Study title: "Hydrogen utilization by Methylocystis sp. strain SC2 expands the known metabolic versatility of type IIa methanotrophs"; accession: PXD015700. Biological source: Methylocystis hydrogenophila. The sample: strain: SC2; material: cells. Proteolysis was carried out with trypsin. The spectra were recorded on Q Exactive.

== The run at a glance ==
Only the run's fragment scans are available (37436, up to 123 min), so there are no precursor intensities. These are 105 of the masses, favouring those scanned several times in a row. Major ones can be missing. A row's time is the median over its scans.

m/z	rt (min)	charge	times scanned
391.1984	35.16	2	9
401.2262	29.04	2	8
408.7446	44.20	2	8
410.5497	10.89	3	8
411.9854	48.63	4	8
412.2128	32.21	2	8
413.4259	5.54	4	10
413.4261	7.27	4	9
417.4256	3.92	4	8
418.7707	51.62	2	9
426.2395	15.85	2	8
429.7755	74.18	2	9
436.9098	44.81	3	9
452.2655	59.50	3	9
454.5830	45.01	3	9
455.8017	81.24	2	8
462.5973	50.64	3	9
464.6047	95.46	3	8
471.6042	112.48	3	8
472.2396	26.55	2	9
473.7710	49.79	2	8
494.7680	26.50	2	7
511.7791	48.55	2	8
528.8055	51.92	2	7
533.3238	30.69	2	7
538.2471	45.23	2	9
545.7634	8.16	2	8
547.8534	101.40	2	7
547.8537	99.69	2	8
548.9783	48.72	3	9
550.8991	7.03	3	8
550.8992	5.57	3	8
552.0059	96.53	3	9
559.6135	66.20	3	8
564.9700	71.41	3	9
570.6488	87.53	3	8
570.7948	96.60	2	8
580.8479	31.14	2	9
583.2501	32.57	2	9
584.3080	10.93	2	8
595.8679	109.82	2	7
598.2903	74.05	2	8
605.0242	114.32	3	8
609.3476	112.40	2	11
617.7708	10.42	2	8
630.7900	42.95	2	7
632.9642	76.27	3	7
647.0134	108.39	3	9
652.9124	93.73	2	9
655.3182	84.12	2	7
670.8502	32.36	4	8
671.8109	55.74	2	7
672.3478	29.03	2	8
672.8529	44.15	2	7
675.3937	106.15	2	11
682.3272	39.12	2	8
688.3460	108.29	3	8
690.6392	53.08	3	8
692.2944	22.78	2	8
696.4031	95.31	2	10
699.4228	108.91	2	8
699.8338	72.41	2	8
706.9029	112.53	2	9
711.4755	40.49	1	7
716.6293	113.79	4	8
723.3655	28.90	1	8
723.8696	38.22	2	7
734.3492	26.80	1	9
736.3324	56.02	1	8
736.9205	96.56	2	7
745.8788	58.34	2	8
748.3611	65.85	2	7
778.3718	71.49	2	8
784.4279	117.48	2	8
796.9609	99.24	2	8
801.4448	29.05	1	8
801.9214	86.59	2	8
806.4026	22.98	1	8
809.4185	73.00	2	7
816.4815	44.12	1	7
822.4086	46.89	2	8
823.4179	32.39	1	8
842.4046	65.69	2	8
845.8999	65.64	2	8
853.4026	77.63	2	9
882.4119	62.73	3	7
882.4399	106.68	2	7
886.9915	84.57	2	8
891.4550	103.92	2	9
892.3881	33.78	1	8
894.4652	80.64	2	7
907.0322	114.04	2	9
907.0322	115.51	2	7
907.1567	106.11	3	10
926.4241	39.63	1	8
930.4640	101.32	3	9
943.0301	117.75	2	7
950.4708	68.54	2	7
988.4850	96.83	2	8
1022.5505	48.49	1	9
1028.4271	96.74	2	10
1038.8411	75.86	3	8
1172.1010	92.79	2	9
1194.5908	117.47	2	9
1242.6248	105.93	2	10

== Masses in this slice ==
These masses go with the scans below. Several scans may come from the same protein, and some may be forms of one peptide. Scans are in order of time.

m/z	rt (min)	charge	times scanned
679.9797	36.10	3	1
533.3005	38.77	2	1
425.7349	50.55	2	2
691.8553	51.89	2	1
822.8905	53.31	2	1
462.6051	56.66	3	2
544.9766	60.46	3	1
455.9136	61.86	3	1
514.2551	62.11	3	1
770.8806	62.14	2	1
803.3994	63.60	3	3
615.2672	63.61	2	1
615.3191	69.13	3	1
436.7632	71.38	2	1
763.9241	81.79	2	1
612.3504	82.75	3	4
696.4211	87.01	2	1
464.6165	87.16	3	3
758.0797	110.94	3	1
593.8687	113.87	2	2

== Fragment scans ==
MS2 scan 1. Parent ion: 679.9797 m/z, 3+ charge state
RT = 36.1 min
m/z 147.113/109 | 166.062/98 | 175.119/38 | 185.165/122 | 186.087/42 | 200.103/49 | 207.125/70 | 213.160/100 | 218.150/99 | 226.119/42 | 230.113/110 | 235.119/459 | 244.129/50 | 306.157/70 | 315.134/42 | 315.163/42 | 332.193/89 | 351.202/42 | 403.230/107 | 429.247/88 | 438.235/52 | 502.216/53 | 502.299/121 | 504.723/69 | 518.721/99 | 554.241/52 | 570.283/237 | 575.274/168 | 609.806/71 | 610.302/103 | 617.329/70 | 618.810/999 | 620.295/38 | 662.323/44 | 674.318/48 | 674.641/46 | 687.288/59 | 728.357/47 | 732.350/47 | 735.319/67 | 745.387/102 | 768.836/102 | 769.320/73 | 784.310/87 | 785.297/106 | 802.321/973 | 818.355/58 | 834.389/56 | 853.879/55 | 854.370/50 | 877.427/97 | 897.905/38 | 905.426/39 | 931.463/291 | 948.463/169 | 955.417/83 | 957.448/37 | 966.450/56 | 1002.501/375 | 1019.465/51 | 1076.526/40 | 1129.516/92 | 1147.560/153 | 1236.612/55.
First choice: KDEEGQDPHAWQDVANAK 0.99
Source protein: Metal ABC transporter substrate-binding protein (F7D13_01945, A0ABX6EDC1, Methylocystis rosea)
Assigned peaks: 147.113 = y(1), 186.087 = GQ internal, 207.125 = PH-CO internal, 218.150 = y(2), 226.119 = b(2)-H2O, 235.119 = PH internal, 244.129 = b(2), 306.157 = PHA internal, 315.163 = y(3)-NH3, 332.193 = y(3), 403.230 = y(4), 502.216 = b(4), 502.299 = y(5), 518.721 = b(9)++, 554.241 = b(10)++, 570.283 = y(10)++, 609.806 = y(11)-H2O++, 610.302 = y(11)-NH3++, 617.329 = y(6), 618.810 = y(11)++, 620.295 = PHAWQ internal, 687.288 = b(6), 728.357 = y(7)-NH3, 735.319 = PHAWQD internal, 745.387 = y(7), 784.310 = b(7)-H2O, 785.297 = b(7)-NH3, 802.321 = b(7), 818.355 = b(14)++, 853.879 = b(15)++, 897.905 = y(16)++, 931.463 = y(8), 955.417 = y(17)++, 1002.501 = y(9), 1019.465 = parent++, 1236.612 = y(11)

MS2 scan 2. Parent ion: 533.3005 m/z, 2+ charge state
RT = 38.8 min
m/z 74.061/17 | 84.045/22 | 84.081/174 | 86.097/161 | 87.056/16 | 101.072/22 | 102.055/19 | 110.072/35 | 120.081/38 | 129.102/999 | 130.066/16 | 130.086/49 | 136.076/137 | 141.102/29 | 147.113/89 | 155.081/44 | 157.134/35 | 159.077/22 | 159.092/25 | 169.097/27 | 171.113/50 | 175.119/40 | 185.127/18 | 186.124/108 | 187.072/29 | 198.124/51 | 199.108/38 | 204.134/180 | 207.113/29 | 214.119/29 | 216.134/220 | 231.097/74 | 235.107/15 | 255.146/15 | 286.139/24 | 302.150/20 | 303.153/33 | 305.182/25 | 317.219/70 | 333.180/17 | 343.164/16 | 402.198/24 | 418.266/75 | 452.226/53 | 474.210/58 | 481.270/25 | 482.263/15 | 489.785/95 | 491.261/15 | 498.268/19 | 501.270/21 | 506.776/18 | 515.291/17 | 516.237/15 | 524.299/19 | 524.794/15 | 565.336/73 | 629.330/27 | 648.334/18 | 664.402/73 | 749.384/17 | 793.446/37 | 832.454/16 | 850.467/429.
First choice: SKGEVFTLGK 0.99
Source protein: Metal ABC transporter substrate-binding protein (F7D13_01945, A0ABX6EDC1, Methylocystis rosea)
Assigned peaks: 74.061 = imm(T), 84.045 = imm(E-H2O), 84.081 = imm(K-NH3), 86.097 = imm(L/I), 102.055 = imm(E), 120.081 = imm(F), 129.102 = y(1)-H2O, 130.086 = y(1)-NH3, 147.113 = y(1), 159.077 = GE-CO internal, 171.113 = LG internal, 186.124 = y(2)-H2O, 187.072 = GE internal, 198.124 = b(2)-H2O, 199.108 = b(2)-NH3, 204.134 = y(2), 216.134 = b(2), 255.146 = b(3)-H2O, 286.139 = GEV internal, 317.219 = y(3), 402.198 = b(4), 418.266 = y(4), 481.270 = y(9)-NH3++, 489.785 = y(9)++, 501.270 = b(5), 524.299 = parent-H2O++, 565.336 = y(5), 648.334 = b(6), 664.402 = y(6), 749.384 = b(7), 793.446 = y(7), 832.454 = y(8)-H2O, 850.467 = y(8)

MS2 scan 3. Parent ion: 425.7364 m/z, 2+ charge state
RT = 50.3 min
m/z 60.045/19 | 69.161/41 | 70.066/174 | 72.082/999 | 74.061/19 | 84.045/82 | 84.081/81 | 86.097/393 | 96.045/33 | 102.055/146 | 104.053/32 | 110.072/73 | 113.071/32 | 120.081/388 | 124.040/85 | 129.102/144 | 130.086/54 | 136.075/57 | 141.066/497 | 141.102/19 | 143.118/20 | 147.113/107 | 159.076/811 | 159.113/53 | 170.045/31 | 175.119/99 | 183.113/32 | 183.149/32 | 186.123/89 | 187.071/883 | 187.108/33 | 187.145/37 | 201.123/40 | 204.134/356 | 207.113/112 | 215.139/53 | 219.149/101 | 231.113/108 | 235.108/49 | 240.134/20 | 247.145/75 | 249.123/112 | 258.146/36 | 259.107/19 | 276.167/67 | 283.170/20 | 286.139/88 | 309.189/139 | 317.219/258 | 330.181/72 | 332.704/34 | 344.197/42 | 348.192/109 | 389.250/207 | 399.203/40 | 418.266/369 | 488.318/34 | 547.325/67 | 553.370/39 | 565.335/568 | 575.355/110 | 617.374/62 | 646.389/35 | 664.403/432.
Compared with scan 2, the neutral mass is about 215.13 Da lighter. Recurring here: scan 2's y(1), y(2), y(3), y(4), y(5) and y(6). Moved by the same mass: scan 2's b(4) to 187.071 (b(2) here), b(5) to 286.139 (b(3) here).
First choice: GEVFTLGK 0.99
Source protein: Metal ABC transporter substrate-binding protein (F7D13_01945, A0ABX6EDC1, Methylocystis rosea)
Assigned peaks: 72.082 = imm(V), 74.061 = imm(T), 84.045 = imm(E-H2O), 84.081 = imm(K-NH3), 86.097 = imm(L/I), 102.055 = imm(E), 120.081 = imm(F), 129.102 = y(1)-H2O, 130.086 = y(1)-NH3, 147.113 = y(1), 159.076 = a(2), 186.123 = y(2)-H2O, 187.071 = b(2), 187.108 = y(2)-NH3, 187.145 = TL-CO internal, 201.123 = y(4)-NH3++, 204.134 = y(2), 215.139 = TL internal, 219.149 = VF-CO internal, 231.113 = FT-H2O internal, 247.145 = VF internal, 249.123 = FT internal, 258.146 = a(3), 283.170 = y(5)++, 286.139 = b(3), 317.219 = y(3), 330.181 = VFT-H2O internal, 332.704 = y(6)++, 348.192 = VFT internal, 418.266 = y(4), 547.325 = y(5)-H2O, 565.335 = y(5), 646.389 = y(6)-H2O, 664.403 = y(6)

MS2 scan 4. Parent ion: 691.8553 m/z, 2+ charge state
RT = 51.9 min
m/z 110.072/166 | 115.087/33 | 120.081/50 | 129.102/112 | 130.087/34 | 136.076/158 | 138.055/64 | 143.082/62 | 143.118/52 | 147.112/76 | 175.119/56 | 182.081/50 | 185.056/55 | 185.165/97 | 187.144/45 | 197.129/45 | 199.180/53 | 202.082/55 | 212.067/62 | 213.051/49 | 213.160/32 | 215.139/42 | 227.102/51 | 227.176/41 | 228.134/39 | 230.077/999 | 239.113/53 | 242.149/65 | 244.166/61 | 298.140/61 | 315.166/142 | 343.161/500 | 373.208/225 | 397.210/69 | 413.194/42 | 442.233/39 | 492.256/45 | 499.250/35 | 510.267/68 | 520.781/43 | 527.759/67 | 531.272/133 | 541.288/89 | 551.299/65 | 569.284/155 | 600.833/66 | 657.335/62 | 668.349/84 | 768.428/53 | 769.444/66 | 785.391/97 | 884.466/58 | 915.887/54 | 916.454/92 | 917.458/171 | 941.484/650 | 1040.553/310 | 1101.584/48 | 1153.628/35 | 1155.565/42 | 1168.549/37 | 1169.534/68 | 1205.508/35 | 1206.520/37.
First choice: DNLVGVQFHPEK 0.99
Source protein: Imidazole glycerol phosphate synthase subunit HisH (hisH, A0ABX6EKJ1, Methylocystis rosea)
Assigned peaks: 110.072 = imm(H), 120.081 = imm(F), 129.102 = y(1)-H2O, 130.087 = y(1)-NH3, 147.112 = y(1), 185.165 = LV-CO internal, 202.082 = a(2), 212.067 = b(2)-H2O, 213.051 = b(2)-NH3, 213.160 = LV internal, 227.102 = PE internal, 228.134 = NL internal, 230.077 = b(2), 315.166 = a(3), 343.161 = b(3), 373.208 = y(3), 413.194 = QFH internal, 442.233 = b(4), 492.256 = y(4)-H2O, 499.250 = b(5), 510.267 = y(4), 520.781 = y(9)++, 657.335 = y(5), 785.391 = y(6), 884.466 = y(7), 941.484 = y(8), 1040.553 = y(9), 1153.628 = y(10)

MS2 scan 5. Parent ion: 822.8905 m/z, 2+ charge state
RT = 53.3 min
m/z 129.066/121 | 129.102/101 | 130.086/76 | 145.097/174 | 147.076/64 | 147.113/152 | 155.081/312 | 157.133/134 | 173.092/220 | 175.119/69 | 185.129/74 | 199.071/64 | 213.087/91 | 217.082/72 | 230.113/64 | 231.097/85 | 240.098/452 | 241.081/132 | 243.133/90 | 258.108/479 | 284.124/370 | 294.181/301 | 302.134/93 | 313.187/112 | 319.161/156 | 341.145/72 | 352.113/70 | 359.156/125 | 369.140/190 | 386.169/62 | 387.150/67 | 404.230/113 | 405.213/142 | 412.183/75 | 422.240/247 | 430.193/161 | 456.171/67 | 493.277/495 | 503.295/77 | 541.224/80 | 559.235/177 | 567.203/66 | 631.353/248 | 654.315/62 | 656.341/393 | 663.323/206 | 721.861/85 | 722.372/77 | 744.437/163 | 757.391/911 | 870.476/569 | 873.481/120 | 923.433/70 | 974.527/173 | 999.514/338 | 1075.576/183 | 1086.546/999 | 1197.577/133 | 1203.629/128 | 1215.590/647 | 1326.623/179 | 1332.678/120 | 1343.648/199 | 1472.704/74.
First choice: ATEQESEITYAQFK 0.99
Source protein: Blue-light-activated histidine kinase (F7D13_10095, A0ABX6EJP3, Methylocystis rosea)
Assigned peaks: 129.102 = y(1)-H2O, 130.086 = y(1)-NH3, 145.097 = a(2), 147.113 = y(1), 155.081 = b(2)-H2O, 173.092 = b(2), 199.071 = ES-H2O internal, 213.087 = TE-H2O internal, 217.082 = ES internal, 230.113 = EQ-CO internal, 231.097 = TE internal, 240.098 = EQ-H2O internal, 243.133 = EI internal, 258.108 = EQ internal, 284.124 = b(3)-H2O, 294.181 = y(2), 302.134 = b(3), 341.145 = TEQ-H2O internal, 359.156 = TEQ internal, 369.140 = EQE-H2O internal, 387.150 = EQE internal, 404.230 = y(3)-H2O, 405.213 = y(3)-NH3, 412.183 = b(4)-H2O, 422.240 = y(3), 430.193 = b(4), 493.277 = y(4), 541.224 = b(5)-H2O, 559.235 = b(5), 656.341 = y(5), 663.323 = y(11)-H2O++, 757.391 = y(6), 870.476 = y(7), 999.514 = y(8), 1086.546 = y(9), 1197.577 = y(10)-H2O, 1215.590 = y(10), 1326.623 = y(11)-NH3, 1343.648 = y(11)
Likely co-fragmented peptide: AIQEQTTELGASIQR/2 at m/z 822.93, with 175.119 = y(1), 185.129 = b(2), 313.187 = b(3), 503.295 = y(4), 631.353 = y(6), 744.437 = y(7), 873.481 = y(8), 974.527 = y(9), 1075.576 = y(10), 1203.629 = y(11), 1332.678 = y(12)

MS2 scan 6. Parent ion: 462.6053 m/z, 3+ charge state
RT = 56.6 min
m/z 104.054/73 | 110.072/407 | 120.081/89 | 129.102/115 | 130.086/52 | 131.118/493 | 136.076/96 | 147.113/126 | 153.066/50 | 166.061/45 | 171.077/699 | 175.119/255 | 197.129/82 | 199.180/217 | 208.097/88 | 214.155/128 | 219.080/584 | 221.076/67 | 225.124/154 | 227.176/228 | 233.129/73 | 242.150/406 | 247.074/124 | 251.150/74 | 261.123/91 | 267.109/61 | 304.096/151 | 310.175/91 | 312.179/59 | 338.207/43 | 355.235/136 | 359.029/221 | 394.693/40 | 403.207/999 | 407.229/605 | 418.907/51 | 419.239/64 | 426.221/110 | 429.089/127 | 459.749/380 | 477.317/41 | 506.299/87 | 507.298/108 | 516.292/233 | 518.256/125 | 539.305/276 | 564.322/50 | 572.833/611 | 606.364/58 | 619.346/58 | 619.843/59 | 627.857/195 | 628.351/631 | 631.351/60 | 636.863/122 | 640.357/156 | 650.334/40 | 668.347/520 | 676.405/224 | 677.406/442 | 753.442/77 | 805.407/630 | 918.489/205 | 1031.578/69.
First choice: LQLLIHELNHR 0.99
Source protein: Blue-light-activated histidine kinase (F7D13_10095, A0ABX6EJP3, Methylocystis rosea)
Assigned peaks: 110.072 = imm(H), 175.119 = y(1), 199.180 = LL-CO internal, 214.155 = a(2), 225.124 = b(2)-NH3, 227.176 = LL internal, 242.150 = b(2), 251.150 = IH internal, 267.109 = HE internal, 312.179 = y(2), 338.207 = b(3)-NH3, 355.235 = b(3), 394.693 = y(6)-NH3++, 403.207 = y(6)++, 426.221 = y(3), 459.749 = y(7)++, 477.317 = LLIH internal, 516.292 = y(8)++, 539.305 = y(4), 564.322 = y(9)-NH3++, 572.833 = y(9)++, 627.857 = y(10)-H2O++, 628.351 = y(10)-NH3++, 636.863 = y(10)++, 650.334 = y(5)-H2O, 668.347 = y(5), 805.407 = y(6), 918.489 = y(7), 1031.578 = y(8)
Likely co-fragmented peptide: DMGLVPYK/2 at m/z 461.74, with 147.113 = y(1), 247.074 = b(2), 304.096 = b(3), 310.175 = y(2), 407.229 = y(3), 506.299 = y(4), 676.405 = y(6)

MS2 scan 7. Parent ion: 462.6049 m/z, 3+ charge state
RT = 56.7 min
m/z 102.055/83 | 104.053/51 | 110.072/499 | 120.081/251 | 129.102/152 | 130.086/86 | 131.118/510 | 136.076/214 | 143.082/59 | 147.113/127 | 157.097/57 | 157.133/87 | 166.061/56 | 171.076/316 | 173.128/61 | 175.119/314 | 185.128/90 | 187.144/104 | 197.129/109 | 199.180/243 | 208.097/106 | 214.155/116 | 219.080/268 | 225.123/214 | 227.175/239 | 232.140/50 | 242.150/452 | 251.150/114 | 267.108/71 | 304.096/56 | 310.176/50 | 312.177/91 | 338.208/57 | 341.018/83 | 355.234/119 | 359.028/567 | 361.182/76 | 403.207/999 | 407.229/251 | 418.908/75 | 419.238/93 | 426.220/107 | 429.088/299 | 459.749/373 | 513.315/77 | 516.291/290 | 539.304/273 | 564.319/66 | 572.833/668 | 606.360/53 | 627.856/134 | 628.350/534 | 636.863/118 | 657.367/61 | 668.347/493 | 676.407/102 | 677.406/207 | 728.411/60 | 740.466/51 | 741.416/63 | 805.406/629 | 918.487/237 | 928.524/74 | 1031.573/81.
Same precursor as scan 6 and at about the same time. Recurring here: scan 6's y(6), y(6)++, y(7), y(7)++, y(8), y(8)++, y(9)++ and y(10)++.
First choice: LQLLIHELNHR 0.99
Source protein: Blue-light-activated histidine kinase (F7D13_10095, A0ABX6EJP3, Methylocystis rosea)
Assigned peaks: 102.055 = imm(E), 110.072 = imm(H), 175.119 = y(1), 199.180 = LL-CO internal, 214.155 = a(2), 225.123 = b(2)-NH3, 227.175 = LL internal, 242.150 = b(2), 251.150 = IH internal, 267.108 = HE internal, 312.177 = y(2), 338.208 = b(3)-NH3, 355.234 = b(3), 403.207 = y(6)++, 426.220 = y(3), 459.749 = y(7)++, 516.291 = y(8)++, 539.304 = y(4), 564.319 = y(9)-NH3++, 572.833 = y(9)++, 627.856 = y(10)-H2O++, 628.350 = y(10)-NH3++, 636.863 = y(10)++, 668.347 = y(5), 805.406 = y(6), 918.487 = y(7), 1031.573 = y(8)

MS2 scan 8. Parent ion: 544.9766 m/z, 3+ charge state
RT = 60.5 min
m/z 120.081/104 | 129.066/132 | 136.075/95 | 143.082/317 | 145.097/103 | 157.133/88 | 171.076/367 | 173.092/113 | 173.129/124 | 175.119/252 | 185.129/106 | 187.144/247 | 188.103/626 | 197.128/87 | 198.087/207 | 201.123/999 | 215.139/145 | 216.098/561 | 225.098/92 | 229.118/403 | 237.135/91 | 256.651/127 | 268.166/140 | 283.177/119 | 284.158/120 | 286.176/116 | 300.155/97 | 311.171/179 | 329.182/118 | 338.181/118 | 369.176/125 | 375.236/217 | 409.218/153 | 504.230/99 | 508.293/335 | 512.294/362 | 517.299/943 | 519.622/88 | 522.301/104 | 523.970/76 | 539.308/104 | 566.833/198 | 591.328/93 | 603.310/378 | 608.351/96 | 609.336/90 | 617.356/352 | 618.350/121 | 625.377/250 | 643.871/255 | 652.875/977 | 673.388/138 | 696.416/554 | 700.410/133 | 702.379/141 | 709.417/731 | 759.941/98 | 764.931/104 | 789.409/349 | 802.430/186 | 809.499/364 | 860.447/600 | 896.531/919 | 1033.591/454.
First choice: NTLATVHSIALHSLR 0.99
Source protein: Blue-light-activated histidine kinase (F7D13_10095, A0ABX6EJP3, Methylocystis rosea)
Assigned peaks: 145.097 = AT-CO internal, 157.133 = LA-CO internal, 173.092 = AT internal, 173.129 = TV-CO internal, 175.119 = y(1), 185.129 = LA internal, 187.144 = TL-CO internal, 188.103 = a(2), 197.128 = TL-H2O internal, 198.087 = b(2)-H2O, 201.123 = TV internal, 215.139 = TL internal, 216.098 = b(2), 225.098 = HS internal, 237.135 = VH internal, 256.651 = y(4)++, 268.166 = TLA-H2O internal, 286.176 = TLA internal, 311.171 = b(3)-H2O, 329.182 = b(3), 338.181 = TVH internal, 375.236 = y(3), 409.218 = ATVH internal, 508.293 = y(9)-H2O++, 512.294 = y(4), 517.299 = y(9)++, 566.833 = y(10)++, 608.351 = y(5)-NH3, 617.356 = y(11)++, 625.377 = y(5), 643.871 = y(12)-H2O++, 652.875 = y(12)++, 696.416 = y(6), 700.410 = y(13)-H2O++, 709.417 = y(13)++, 759.941 = y(14)++, 809.499 = y(7), 896.531 = y(8), 1033.591 = y(9)

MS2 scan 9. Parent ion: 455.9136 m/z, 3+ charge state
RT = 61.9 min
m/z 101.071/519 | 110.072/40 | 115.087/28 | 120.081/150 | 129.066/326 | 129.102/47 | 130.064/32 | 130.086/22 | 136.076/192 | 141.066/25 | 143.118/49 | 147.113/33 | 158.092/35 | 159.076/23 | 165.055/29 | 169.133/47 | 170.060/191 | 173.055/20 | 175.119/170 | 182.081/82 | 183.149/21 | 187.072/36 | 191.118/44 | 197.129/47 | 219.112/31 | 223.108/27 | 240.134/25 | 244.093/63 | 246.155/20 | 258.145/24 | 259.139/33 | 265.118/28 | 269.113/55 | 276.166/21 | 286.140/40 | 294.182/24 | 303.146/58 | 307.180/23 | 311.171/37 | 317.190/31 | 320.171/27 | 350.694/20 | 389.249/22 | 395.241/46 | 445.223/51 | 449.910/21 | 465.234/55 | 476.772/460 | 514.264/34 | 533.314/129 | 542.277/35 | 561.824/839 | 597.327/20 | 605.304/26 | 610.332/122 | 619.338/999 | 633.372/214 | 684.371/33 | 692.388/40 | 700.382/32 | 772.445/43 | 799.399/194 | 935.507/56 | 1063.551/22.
First choice: GADGLYRPFLTR 0.99
Source protein: Blue-light-activated histidine kinase (F7D13_10095, A0ABX6EJP3, Methylocystis rosea)
Assigned peaks: 101.071 = a(2), 120.081 = imm(F), 129.066 = b(2), 136.076 = imm(Y), 158.092 = y(1)-NH3, 159.076 = AD-CO internal, 173.055 = DG internal, 175.119 = y(1), 187.072 = AD internal, 244.093 = b(3), 259.139 = y(2)-NH3, 276.166 = y(2), 286.140 = DGL internal, 317.190 = y(5)++, 320.171 = YR internal, 389.249 = y(3), 395.241 = y(6)++, 449.910 = parent-H2O+++, 476.772 = y(7)++, 533.314 = y(8)++, 561.824 = y(9)++, 610.332 = y(10)-H2O++, 619.338 = y(10)++, 633.372 = y(5), 772.445 = y(6)-NH3, 935.507 = y(7)-NH3

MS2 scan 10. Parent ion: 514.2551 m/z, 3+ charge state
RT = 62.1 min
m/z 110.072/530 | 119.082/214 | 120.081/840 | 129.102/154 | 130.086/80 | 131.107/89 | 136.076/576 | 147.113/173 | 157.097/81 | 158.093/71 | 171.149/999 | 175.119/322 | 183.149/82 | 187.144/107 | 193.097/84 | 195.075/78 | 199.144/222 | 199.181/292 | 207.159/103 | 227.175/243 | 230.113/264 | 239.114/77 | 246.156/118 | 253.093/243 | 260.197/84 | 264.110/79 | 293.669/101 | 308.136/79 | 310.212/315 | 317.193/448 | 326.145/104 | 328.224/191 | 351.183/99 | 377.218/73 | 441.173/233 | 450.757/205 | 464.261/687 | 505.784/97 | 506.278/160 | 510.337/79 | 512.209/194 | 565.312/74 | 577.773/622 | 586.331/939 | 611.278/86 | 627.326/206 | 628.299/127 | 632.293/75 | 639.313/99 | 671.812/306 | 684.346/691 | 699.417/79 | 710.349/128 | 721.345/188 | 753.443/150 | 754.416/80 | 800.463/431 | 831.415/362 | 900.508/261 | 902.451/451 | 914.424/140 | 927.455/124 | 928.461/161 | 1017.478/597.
First choice: VVSTHDAFGYFAAR 0.99
Source protein: Metal ABC transporter substrate-binding protein (F7D13_01945, A0ABX6EDC1, Methylocystis rosea)
Assigned peaks: 110.072 = imm(H), 120.081 = imm(F), 136.076 = imm(Y), 158.093 = y(1)-NH3, 171.149 = a(2), 175.119 = y(1), 199.144 = b(2), 239.114 = TH internal, 246.156 = y(2), 253.093 = HD internal, 308.136 = STH-H2O internal, 317.193 = y(3), 326.145 = STH internal, 441.173 = STHD internal, 464.261 = y(4), 577.773 = y(10)++, 627.326 = y(5), 628.299 = y(11)++, 639.313 = b(6), 671.812 = y(12)++, 684.346 = y(6), 710.349 = b(7), 721.345 = y(13)++, 831.415 = y(7), 902.451 = y(8), 1017.478 = y(9)

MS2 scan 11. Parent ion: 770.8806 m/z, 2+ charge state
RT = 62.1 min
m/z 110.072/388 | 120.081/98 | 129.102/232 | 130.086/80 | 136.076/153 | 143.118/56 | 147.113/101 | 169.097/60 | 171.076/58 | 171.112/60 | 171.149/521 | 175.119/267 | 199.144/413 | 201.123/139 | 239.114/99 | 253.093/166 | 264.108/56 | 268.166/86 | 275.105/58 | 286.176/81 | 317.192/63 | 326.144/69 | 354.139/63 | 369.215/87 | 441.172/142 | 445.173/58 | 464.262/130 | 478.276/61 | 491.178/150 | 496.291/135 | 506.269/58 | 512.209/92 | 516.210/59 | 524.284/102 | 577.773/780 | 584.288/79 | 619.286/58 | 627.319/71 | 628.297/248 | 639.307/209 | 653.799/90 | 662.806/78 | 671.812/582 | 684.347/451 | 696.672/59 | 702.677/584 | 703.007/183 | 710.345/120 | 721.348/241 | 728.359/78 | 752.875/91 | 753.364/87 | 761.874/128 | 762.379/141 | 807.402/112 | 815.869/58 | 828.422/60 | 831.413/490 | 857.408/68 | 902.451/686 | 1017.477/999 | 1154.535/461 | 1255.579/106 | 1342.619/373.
The same neutral mass as scan 10, at another charge and at about the same time. Shared peaks include scan 10's y(6), y(7), y(8), y(9), y(10)++, y(11)++, y(12)++ and y(13)++.
First choice: VVSTHDAFGYFAAR 0.99
Source protein: Metal ABC transporter substrate-binding protein (F7D13_01945, A0ABX6EDC1, Methylocystis rosea)
Assigned peaks: 110.072 = imm(H), 120.081 = imm(F), 136.076 = imm(Y), 171.149 = a(2), 175.119 = y(1), 199.144 = b(2), 239.114 = TH internal, 253.093 = HD internal, 268.166 = b(3)-H2O, 286.176 = b(3), 317.192 = y(3), 326.144 = STH internal, 354.139 = THD internal, 369.215 = b(4)-H2O, 441.172 = STHD internal, 464.262 = y(4), 496.291 = a(5), 506.269 = b(5)-H2O, 524.284 = b(5), 577.773 = y(10)++, 619.286 = y(11)-H2O++, 627.319 = y(5), 628.297 = y(11)++, 639.307 = b(6), 662.806 = y(12)-H2O++, 671.812 = y(12)++, 684.347 = y(6), 710.345 = b(7), 721.348 = y(13)++, 761.874 = parent-H2O++, 762.379 = parent-H2O++ iso1, 831.413 = y(7), 857.408 = b(8), 902.451 = y(8), 1017.477 = y(9), 1154.535 = y(10), 1255.579 = y(11), 1342.619 = y(12)

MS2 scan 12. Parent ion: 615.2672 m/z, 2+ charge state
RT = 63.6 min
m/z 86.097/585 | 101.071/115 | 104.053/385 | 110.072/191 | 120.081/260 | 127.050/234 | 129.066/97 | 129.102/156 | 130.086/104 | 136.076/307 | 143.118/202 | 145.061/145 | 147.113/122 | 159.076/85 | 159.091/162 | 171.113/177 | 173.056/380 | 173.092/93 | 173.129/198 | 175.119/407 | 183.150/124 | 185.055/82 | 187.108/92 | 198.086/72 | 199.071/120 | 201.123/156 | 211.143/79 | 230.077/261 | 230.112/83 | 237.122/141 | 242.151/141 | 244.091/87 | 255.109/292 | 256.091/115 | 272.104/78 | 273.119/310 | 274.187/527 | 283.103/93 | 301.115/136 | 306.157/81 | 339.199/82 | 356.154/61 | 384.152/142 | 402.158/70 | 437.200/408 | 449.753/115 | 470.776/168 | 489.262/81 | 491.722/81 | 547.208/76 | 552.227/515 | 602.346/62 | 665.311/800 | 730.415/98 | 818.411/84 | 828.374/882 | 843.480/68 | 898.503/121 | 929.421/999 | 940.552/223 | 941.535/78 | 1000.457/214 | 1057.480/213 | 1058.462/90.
First choice: GDGATYIDMMR 0.99
Source protein: Metal ABC transporter substrate-binding protein (F7D13_01945, A0ABX6EDC1, Methylocystis rosea)
Assigned peaks: 86.097 = imm(L/I), 101.071 = GA-CO internal, 104.053 = imm(M), 129.066 = GA internal, 136.076 = imm(Y), 145.061 = a(2), 173.056 = b(2), 173.092 = AT internal, 175.119 = y(1), 230.077 = b(3), 230.112 = GAT internal, 244.091 = DGA internal, 273.119 = a(4), 283.103 = b(4)-H2O, 301.115 = b(4), 306.157 = y(2), 384.152 = b(5)-H2O, 402.158 = b(5), 437.200 = y(3), 491.722 = y(8)-H2O++, 552.227 = y(4), 665.311 = y(5), 828.374 = y(6), 929.421 = y(7), 1000.457 = y(8), 1057.480 = y(9)

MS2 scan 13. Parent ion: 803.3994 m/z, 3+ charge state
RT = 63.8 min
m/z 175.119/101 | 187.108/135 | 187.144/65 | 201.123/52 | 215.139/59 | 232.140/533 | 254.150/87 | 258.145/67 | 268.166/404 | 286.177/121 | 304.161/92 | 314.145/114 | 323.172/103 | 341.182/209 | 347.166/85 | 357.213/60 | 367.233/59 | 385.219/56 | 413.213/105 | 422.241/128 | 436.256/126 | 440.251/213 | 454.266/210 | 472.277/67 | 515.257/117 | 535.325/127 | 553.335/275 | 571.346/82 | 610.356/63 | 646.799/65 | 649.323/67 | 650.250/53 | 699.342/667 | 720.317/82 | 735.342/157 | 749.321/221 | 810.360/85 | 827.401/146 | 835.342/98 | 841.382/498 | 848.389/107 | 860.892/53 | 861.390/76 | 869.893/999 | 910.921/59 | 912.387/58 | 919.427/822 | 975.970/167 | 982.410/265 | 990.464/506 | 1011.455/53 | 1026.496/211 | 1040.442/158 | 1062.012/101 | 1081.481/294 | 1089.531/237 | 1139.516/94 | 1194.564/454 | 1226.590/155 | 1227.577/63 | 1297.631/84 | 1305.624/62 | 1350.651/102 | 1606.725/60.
First choice: VGVTTIVGPDGDAHVYQPSPADGR 0.99
Source protein: Metal ABC transporter substrate-binding protein (F7D13_01945, A0ABX6EDC1, Methylocystis rosea)
Assigned peaks: 175.119 = y(1), 187.144 = TI-CO internal, 201.123 = VT internal, 215.139 = TI internal, 232.140 = y(2), 254.150 = VGP internal, 258.145 = GVT internal, 347.166 = y(3), 357.213 = b(4), 367.233 = IVGP internal, 440.251 = b(5)-H2O, 515.257 = y(5), 553.335 = b(6)-H2O, 571.346 = b(6), 649.323 = y(12)++, 699.342 = y(7), 735.342 = y(14)++, 827.401 = y(8), 841.382 = y(16)++, 860.892 = y(17)-H2O++, 861.390 = y(17)-H2O++ iso1, 869.893 = y(17)++, 910.921 = y(18)-NH3++, 919.427 = y(18)++, 975.970 = y(19)++, 990.464 = y(9), 1026.496 = y(20)++, 1089.531 = y(10), 1226.590 = y(11), 1297.631 = y(12)

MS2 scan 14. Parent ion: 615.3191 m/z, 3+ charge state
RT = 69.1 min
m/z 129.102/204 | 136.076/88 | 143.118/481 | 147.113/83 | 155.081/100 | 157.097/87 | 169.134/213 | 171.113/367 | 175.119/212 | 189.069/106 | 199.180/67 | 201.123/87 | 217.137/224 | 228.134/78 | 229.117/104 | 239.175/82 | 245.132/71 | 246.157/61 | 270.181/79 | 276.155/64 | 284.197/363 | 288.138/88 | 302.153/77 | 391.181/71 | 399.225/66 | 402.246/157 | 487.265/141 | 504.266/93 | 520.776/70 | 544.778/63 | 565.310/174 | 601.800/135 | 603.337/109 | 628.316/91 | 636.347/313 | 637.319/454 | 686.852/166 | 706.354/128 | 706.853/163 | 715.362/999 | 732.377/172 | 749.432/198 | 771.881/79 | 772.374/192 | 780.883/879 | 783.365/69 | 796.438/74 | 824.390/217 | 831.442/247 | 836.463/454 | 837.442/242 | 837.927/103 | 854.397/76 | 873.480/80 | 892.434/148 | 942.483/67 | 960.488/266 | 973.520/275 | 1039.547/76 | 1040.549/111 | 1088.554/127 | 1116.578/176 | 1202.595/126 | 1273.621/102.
First choice: unidentified

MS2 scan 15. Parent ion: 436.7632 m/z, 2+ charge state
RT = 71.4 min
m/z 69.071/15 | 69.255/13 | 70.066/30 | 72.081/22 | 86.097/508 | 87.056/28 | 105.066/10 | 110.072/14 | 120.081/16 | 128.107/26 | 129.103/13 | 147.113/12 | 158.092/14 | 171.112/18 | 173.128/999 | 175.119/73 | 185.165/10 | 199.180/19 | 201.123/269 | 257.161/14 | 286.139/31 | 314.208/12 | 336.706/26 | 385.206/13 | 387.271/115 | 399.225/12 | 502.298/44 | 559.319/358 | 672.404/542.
First choice: SIIGDLVR 0.99
Source protein: Metal ABC transporter substrate-binding protein (F7D13_01945, A0ABX6EDC1, Methylocystis rosea)
Assigned peaks: 72.081 = imm(V), 86.097 = imm(L/I), 158.092 = y(1)-NH3, 171.112 = IG internal, 173.128 = a(2), 175.119 = y(1), 201.123 = b(2), 257.161 = y(2)-NH3, 286.139 = IGD internal, 314.208 = b(3), 336.706 = y(6)++, 385.206 = GDLV internal, 387.271 = y(3), 399.225 = IIGD internal, 502.298 = y(4), 559.319 = y(5), 672.404 = y(6)

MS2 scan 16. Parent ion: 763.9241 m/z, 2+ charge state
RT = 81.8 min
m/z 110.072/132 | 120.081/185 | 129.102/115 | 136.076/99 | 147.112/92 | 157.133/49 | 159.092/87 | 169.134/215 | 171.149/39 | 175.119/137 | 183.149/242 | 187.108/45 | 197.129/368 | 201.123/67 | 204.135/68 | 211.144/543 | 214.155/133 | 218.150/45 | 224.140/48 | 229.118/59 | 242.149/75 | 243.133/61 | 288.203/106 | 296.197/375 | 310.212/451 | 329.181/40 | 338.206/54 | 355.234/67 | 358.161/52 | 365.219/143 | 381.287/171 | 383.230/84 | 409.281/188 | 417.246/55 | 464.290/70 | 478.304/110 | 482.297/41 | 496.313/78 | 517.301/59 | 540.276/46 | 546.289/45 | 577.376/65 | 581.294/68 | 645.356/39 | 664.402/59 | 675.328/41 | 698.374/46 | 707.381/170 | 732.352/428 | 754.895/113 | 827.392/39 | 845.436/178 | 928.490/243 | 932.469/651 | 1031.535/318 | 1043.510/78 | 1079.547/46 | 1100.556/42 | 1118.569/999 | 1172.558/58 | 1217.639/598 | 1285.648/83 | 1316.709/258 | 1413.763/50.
First choice: LPVVSVSIGEEELR 0.99
Source protein: Urea ABC transporter substrate-binding protein (F7D13_12120, A0ABX6EK52, Methylocystis rosea)
Assigned peaks: 169.134 = PV-CO internal, 175.119 = y(1), 183.149 = a(2), 187.108 = VS internal, 197.129 = PV internal, 201.123 = SI internal, 211.144 = b(2), 243.133 = EL internal, 288.203 = y(2), 296.197 = PVV internal, 310.212 = b(3), 381.287 = a(4), 383.230 = PVVS internal, 409.281 = b(4), 417.246 = y(3), 478.304 = b(5)-H2O, 482.297 = PVVSV internal, 496.313 = b(5), 546.289 = y(4), 577.376 = b(6)-H2O, 664.402 = b(7)-H2O, 675.328 = y(5), 698.374 = y(13)-H2O++, 707.381 = y(13)++, 732.352 = y(6), 845.436 = y(7), 932.469 = y(8), 1031.535 = y(9), 1100.556 = y(10)-H2O, 1118.569 = y(10), 1217.639 = y(11), 1316.709 = y(12), 1413.763 = y(13)
Likely co-fragmented peptide: QLLEDPWQGIEAK/2 at m/z 763.90, with 147.112 = y(1), 218.150 = y(2), 242.149 = b(2), 355.234 = b(3), 517.301 = y(5), 645.356 = y(6), 928.490 = y(8), 1043.510 = y(9), 1172.558 = y(10), 1285.648 = y(11)

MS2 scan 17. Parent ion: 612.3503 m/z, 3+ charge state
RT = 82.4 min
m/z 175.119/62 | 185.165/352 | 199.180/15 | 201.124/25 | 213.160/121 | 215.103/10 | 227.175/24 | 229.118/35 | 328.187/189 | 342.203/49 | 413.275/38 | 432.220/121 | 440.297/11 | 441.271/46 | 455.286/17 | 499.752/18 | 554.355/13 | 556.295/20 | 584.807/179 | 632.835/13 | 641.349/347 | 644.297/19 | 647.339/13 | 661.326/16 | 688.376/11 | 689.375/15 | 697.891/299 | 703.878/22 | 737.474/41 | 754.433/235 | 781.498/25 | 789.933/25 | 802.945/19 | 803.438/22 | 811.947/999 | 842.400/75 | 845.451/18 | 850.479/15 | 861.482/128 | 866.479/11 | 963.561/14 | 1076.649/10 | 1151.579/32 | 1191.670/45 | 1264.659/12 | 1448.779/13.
First choice: unidentified

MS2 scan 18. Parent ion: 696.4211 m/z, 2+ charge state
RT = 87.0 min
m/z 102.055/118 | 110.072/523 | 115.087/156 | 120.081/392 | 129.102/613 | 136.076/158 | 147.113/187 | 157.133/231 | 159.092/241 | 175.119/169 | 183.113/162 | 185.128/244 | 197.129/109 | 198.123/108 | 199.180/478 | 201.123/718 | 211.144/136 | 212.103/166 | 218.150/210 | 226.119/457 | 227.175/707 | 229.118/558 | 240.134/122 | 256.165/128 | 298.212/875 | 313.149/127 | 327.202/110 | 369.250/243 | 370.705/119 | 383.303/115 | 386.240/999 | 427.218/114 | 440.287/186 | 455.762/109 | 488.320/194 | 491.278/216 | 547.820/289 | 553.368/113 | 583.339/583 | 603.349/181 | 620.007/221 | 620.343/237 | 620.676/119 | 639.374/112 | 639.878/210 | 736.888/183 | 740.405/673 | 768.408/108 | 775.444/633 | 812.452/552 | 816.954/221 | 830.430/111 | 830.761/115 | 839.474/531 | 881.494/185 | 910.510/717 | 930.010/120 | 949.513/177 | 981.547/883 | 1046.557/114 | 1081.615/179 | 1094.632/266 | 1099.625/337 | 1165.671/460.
First choice: LLALAAVHDVLTR 0.99
Source protein: Blue-light-activated histidine kinase (F7D13_10095, A0ABX6EJP3, Methylocystis rosea)
Assigned peaks: 110.072 = imm(H), 157.133 = LA-CO internal, 175.119 = y(1), 185.128 = LA internal, 199.180 = a(2), 227.175 = b(2), 256.165 = ALA internal, 298.212 = b(3), 327.202 = ALAA internal, 369.250 = LALA internal, 370.705 = y(6)++, 455.762 = y(8)++, 488.320 = y(4), 491.278 = y(9)++, 547.820 = y(10)++, 553.368 = b(6), 583.339 = y(11)++, 603.349 = y(5), 639.878 = y(12)++, 740.405 = y(6), 839.474 = y(7), 910.510 = y(8), 981.547 = y(9), 1094.632 = y(10), 1165.671 = y(11)

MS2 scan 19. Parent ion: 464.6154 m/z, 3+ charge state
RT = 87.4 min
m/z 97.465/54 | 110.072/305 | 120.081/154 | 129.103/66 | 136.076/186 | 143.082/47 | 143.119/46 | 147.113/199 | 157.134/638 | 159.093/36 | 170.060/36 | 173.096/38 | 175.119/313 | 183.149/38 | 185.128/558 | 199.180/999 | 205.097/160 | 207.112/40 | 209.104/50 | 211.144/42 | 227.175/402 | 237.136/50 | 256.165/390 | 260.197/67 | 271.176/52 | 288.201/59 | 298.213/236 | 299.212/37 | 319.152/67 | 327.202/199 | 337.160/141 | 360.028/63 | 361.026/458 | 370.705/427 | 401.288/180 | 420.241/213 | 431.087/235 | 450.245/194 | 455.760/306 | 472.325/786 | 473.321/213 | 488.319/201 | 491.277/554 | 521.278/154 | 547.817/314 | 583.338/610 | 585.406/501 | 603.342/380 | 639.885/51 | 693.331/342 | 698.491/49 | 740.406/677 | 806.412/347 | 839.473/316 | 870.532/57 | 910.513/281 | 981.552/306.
Same neutral mass as scan 18, in a different charge state and at about the same time. Shared peaks include scan 18's y(7), y(8), y(8)++, y(9), y(9)++, y(10)++, y(11)++ and y(12)++.
First choice: LLALAAVHDVLTR 0.95
Source protein: Blue-light-activated histidine kinase (F7D13_10095, A0ABX6EJP3, Methylocystis rosea)
Assigned peaks: 110.072 = imm(H), 143.082 = AA internal, 157.134 = LA-CO internal, 175.119 = y(1), 185.128 = LA internal, 199.180 = a(2), 227.175 = b(2), 237.136 = VH internal, 256.165 = ALA internal, 298.213 = b(3), 327.202 = ALAA internal, 370.705 = y(6)++, 420.241 = y(7)++, 455.760 = y(8)++, 488.319 = y(4), 491.277 = y(9)++, 547.817 = y(10)++, 583.338 = y(11)++, 603.342 = y(5), 639.885 = y(12)++, 740.406 = y(6), 839.473 = y(7), 910.513 = y(8), 981.552 = y(9)

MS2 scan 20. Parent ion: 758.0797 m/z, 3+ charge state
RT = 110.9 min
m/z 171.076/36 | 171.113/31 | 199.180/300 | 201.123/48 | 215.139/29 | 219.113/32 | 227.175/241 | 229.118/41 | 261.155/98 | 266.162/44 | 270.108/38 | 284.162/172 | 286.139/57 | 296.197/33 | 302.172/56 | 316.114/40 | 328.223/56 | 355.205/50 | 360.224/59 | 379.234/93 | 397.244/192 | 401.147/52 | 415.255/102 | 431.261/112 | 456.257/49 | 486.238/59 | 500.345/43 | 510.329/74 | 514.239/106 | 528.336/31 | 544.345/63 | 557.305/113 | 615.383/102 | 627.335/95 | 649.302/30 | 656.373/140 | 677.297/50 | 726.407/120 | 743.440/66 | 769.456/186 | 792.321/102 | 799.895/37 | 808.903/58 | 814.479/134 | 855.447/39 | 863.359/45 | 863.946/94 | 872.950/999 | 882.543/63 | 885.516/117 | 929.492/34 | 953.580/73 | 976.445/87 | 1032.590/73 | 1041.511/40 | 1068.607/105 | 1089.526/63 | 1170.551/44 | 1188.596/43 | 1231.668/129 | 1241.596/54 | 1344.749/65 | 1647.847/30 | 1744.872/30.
First choice: not identified

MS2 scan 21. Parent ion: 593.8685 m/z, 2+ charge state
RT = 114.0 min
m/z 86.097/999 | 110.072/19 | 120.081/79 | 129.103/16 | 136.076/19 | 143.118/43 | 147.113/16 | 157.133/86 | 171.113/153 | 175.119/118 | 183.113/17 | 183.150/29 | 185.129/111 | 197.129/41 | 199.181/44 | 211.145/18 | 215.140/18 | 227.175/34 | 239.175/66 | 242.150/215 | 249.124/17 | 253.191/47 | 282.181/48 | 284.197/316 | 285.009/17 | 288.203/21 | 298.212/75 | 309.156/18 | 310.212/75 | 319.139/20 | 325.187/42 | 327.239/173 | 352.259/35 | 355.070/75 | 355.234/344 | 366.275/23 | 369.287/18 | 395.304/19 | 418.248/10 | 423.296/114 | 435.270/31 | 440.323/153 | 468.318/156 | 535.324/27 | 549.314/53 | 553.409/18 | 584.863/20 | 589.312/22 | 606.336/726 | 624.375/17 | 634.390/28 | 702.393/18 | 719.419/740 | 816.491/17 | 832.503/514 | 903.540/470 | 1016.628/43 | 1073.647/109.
First choice: LGLALIGNFLR 0.99
Source protein: Imidazole glycerol phosphate synthase subunit HisH (hisH, A0ABX6EKJ1, Methylocystis rosea)
Assigned peaks: 86.097 = imm(L/I), 120.081 = imm(F), 143.118 = a(2), 157.133 = LA-CO internal, 171.113 = b(2), 175.119 = y(1), 185.129 = LA internal, 199.181 = LI-CO internal, 227.175 = LI internal, 242.150 = GLA internal, 284.197 = b(3), 288.203 = y(2), 298.212 = LAL internal, 319.139 = GNF internal, 327.239 = a(4), 355.234 = b(4), 418.248 = y(3)-NH3, 435.270 = y(3), 440.323 = a(5), 468.318 = b(5), 549.314 = y(4), 584.863 = parent-H2O++, 589.312 = y(5)-NH3, 606.336 = y(5), 702.393 = y(6)-NH3, 719.419 = y(6), 832.503 = y(7), 903.540 = y(8), 1016.628 = y(9), 1073.647 = y(10)

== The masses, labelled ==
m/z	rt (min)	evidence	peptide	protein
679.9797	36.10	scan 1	KDEEGQDPHAWQDVANAK	Metal ABC transporter substrate-binding protein (A0ABX6EDC1)
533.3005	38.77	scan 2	SKGEVFTLGK	Metal ABC transporter substrate-binding protein (A0ABX6EDC1)
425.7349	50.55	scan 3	GEVFTLGK	Metal ABC transporter substrate-binding protein (A0ABX6EDC1)
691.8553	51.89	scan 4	DNLVGVQFHPEK	hisH
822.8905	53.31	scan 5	ATEQESEITYAQFK	Blue-light-activated histidine kinase (A0ABX6EJP3)
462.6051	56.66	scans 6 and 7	LQLLIHELNHR	Blue-light-activated histidine kinase (A0ABX6EJP3)
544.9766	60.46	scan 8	NTLATVHSIALHSLR	Blue-light-activated histidine kinase (A0ABX6EJP3)
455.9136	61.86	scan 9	GADGLYRPFLTR	Blue-light-activated histidine kinase (A0ABX6EJP3)
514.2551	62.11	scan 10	VVSTHDAFGYFAAR	Metal ABC transporter substrate-binding protein (A0ABX6EDC1)
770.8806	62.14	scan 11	VVSTHDAFGYFAAR	Metal ABC transporter substrate-binding protein (A0ABX6EDC1)
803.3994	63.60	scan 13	VGVTTIVGPDGDAHVYQPSPADGR	Metal ABC transporter substrate-binding protein (A0ABX6EDC1)
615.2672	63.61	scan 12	GDGATYIDMMR	Metal ABC transporter substrate-binding protein (A0ABX6EDC1)
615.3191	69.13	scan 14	not assigned	-
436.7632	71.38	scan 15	SIIGDLVR	Metal ABC transporter substrate-binding protein (A0ABX6EDC1)
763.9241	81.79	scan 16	LPVVSVSIGEEELR	Urea ABC transporter substrate-binding protein (A0ABX6EK52)
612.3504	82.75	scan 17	not assigned	-
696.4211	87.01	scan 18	LLALAAVHDVLTR	Blue-light-activated histidine kinase (A0ABX6EJP3)
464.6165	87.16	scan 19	LLALAAVHDVLTR	Blue-light-activated histidine kinase (A0ABX6EJP3)
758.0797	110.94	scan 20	not assigned	-
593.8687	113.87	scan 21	LGLALIGNFLR	hisH

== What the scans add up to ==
- Scans 1, 2, 3, 10, 11, 12, 13 and 15: 7 peptides of Metal ABC transporter substrate-binding protein (F7D13_01945, A0ABX6EDC1, Methylocystis rosea). These scans cover residues 33-40, 47-70, 98-107, 113-130, 183-196 and 269-279 of its 291 residues.
- Scans 4 and 21: 2 peptides of Imidazole glycerol phosphate synthase subunit HisH (hisH, A0ABX6EKJ1, Methylocystis rosea). These scans cover residues 188-199 and 203-213 of its 216 residues.
- Scans 5, 6, 7, 8, 9, 18 and 19: 5 peptides of Blue-light-activated histidine kinase (F7D13_10095, A0ABX6EJP3, Methylocystis rosea). These scans cover residues 5-18, 94-105, 135-145, 148-162 and 176-188 of its 328 residues.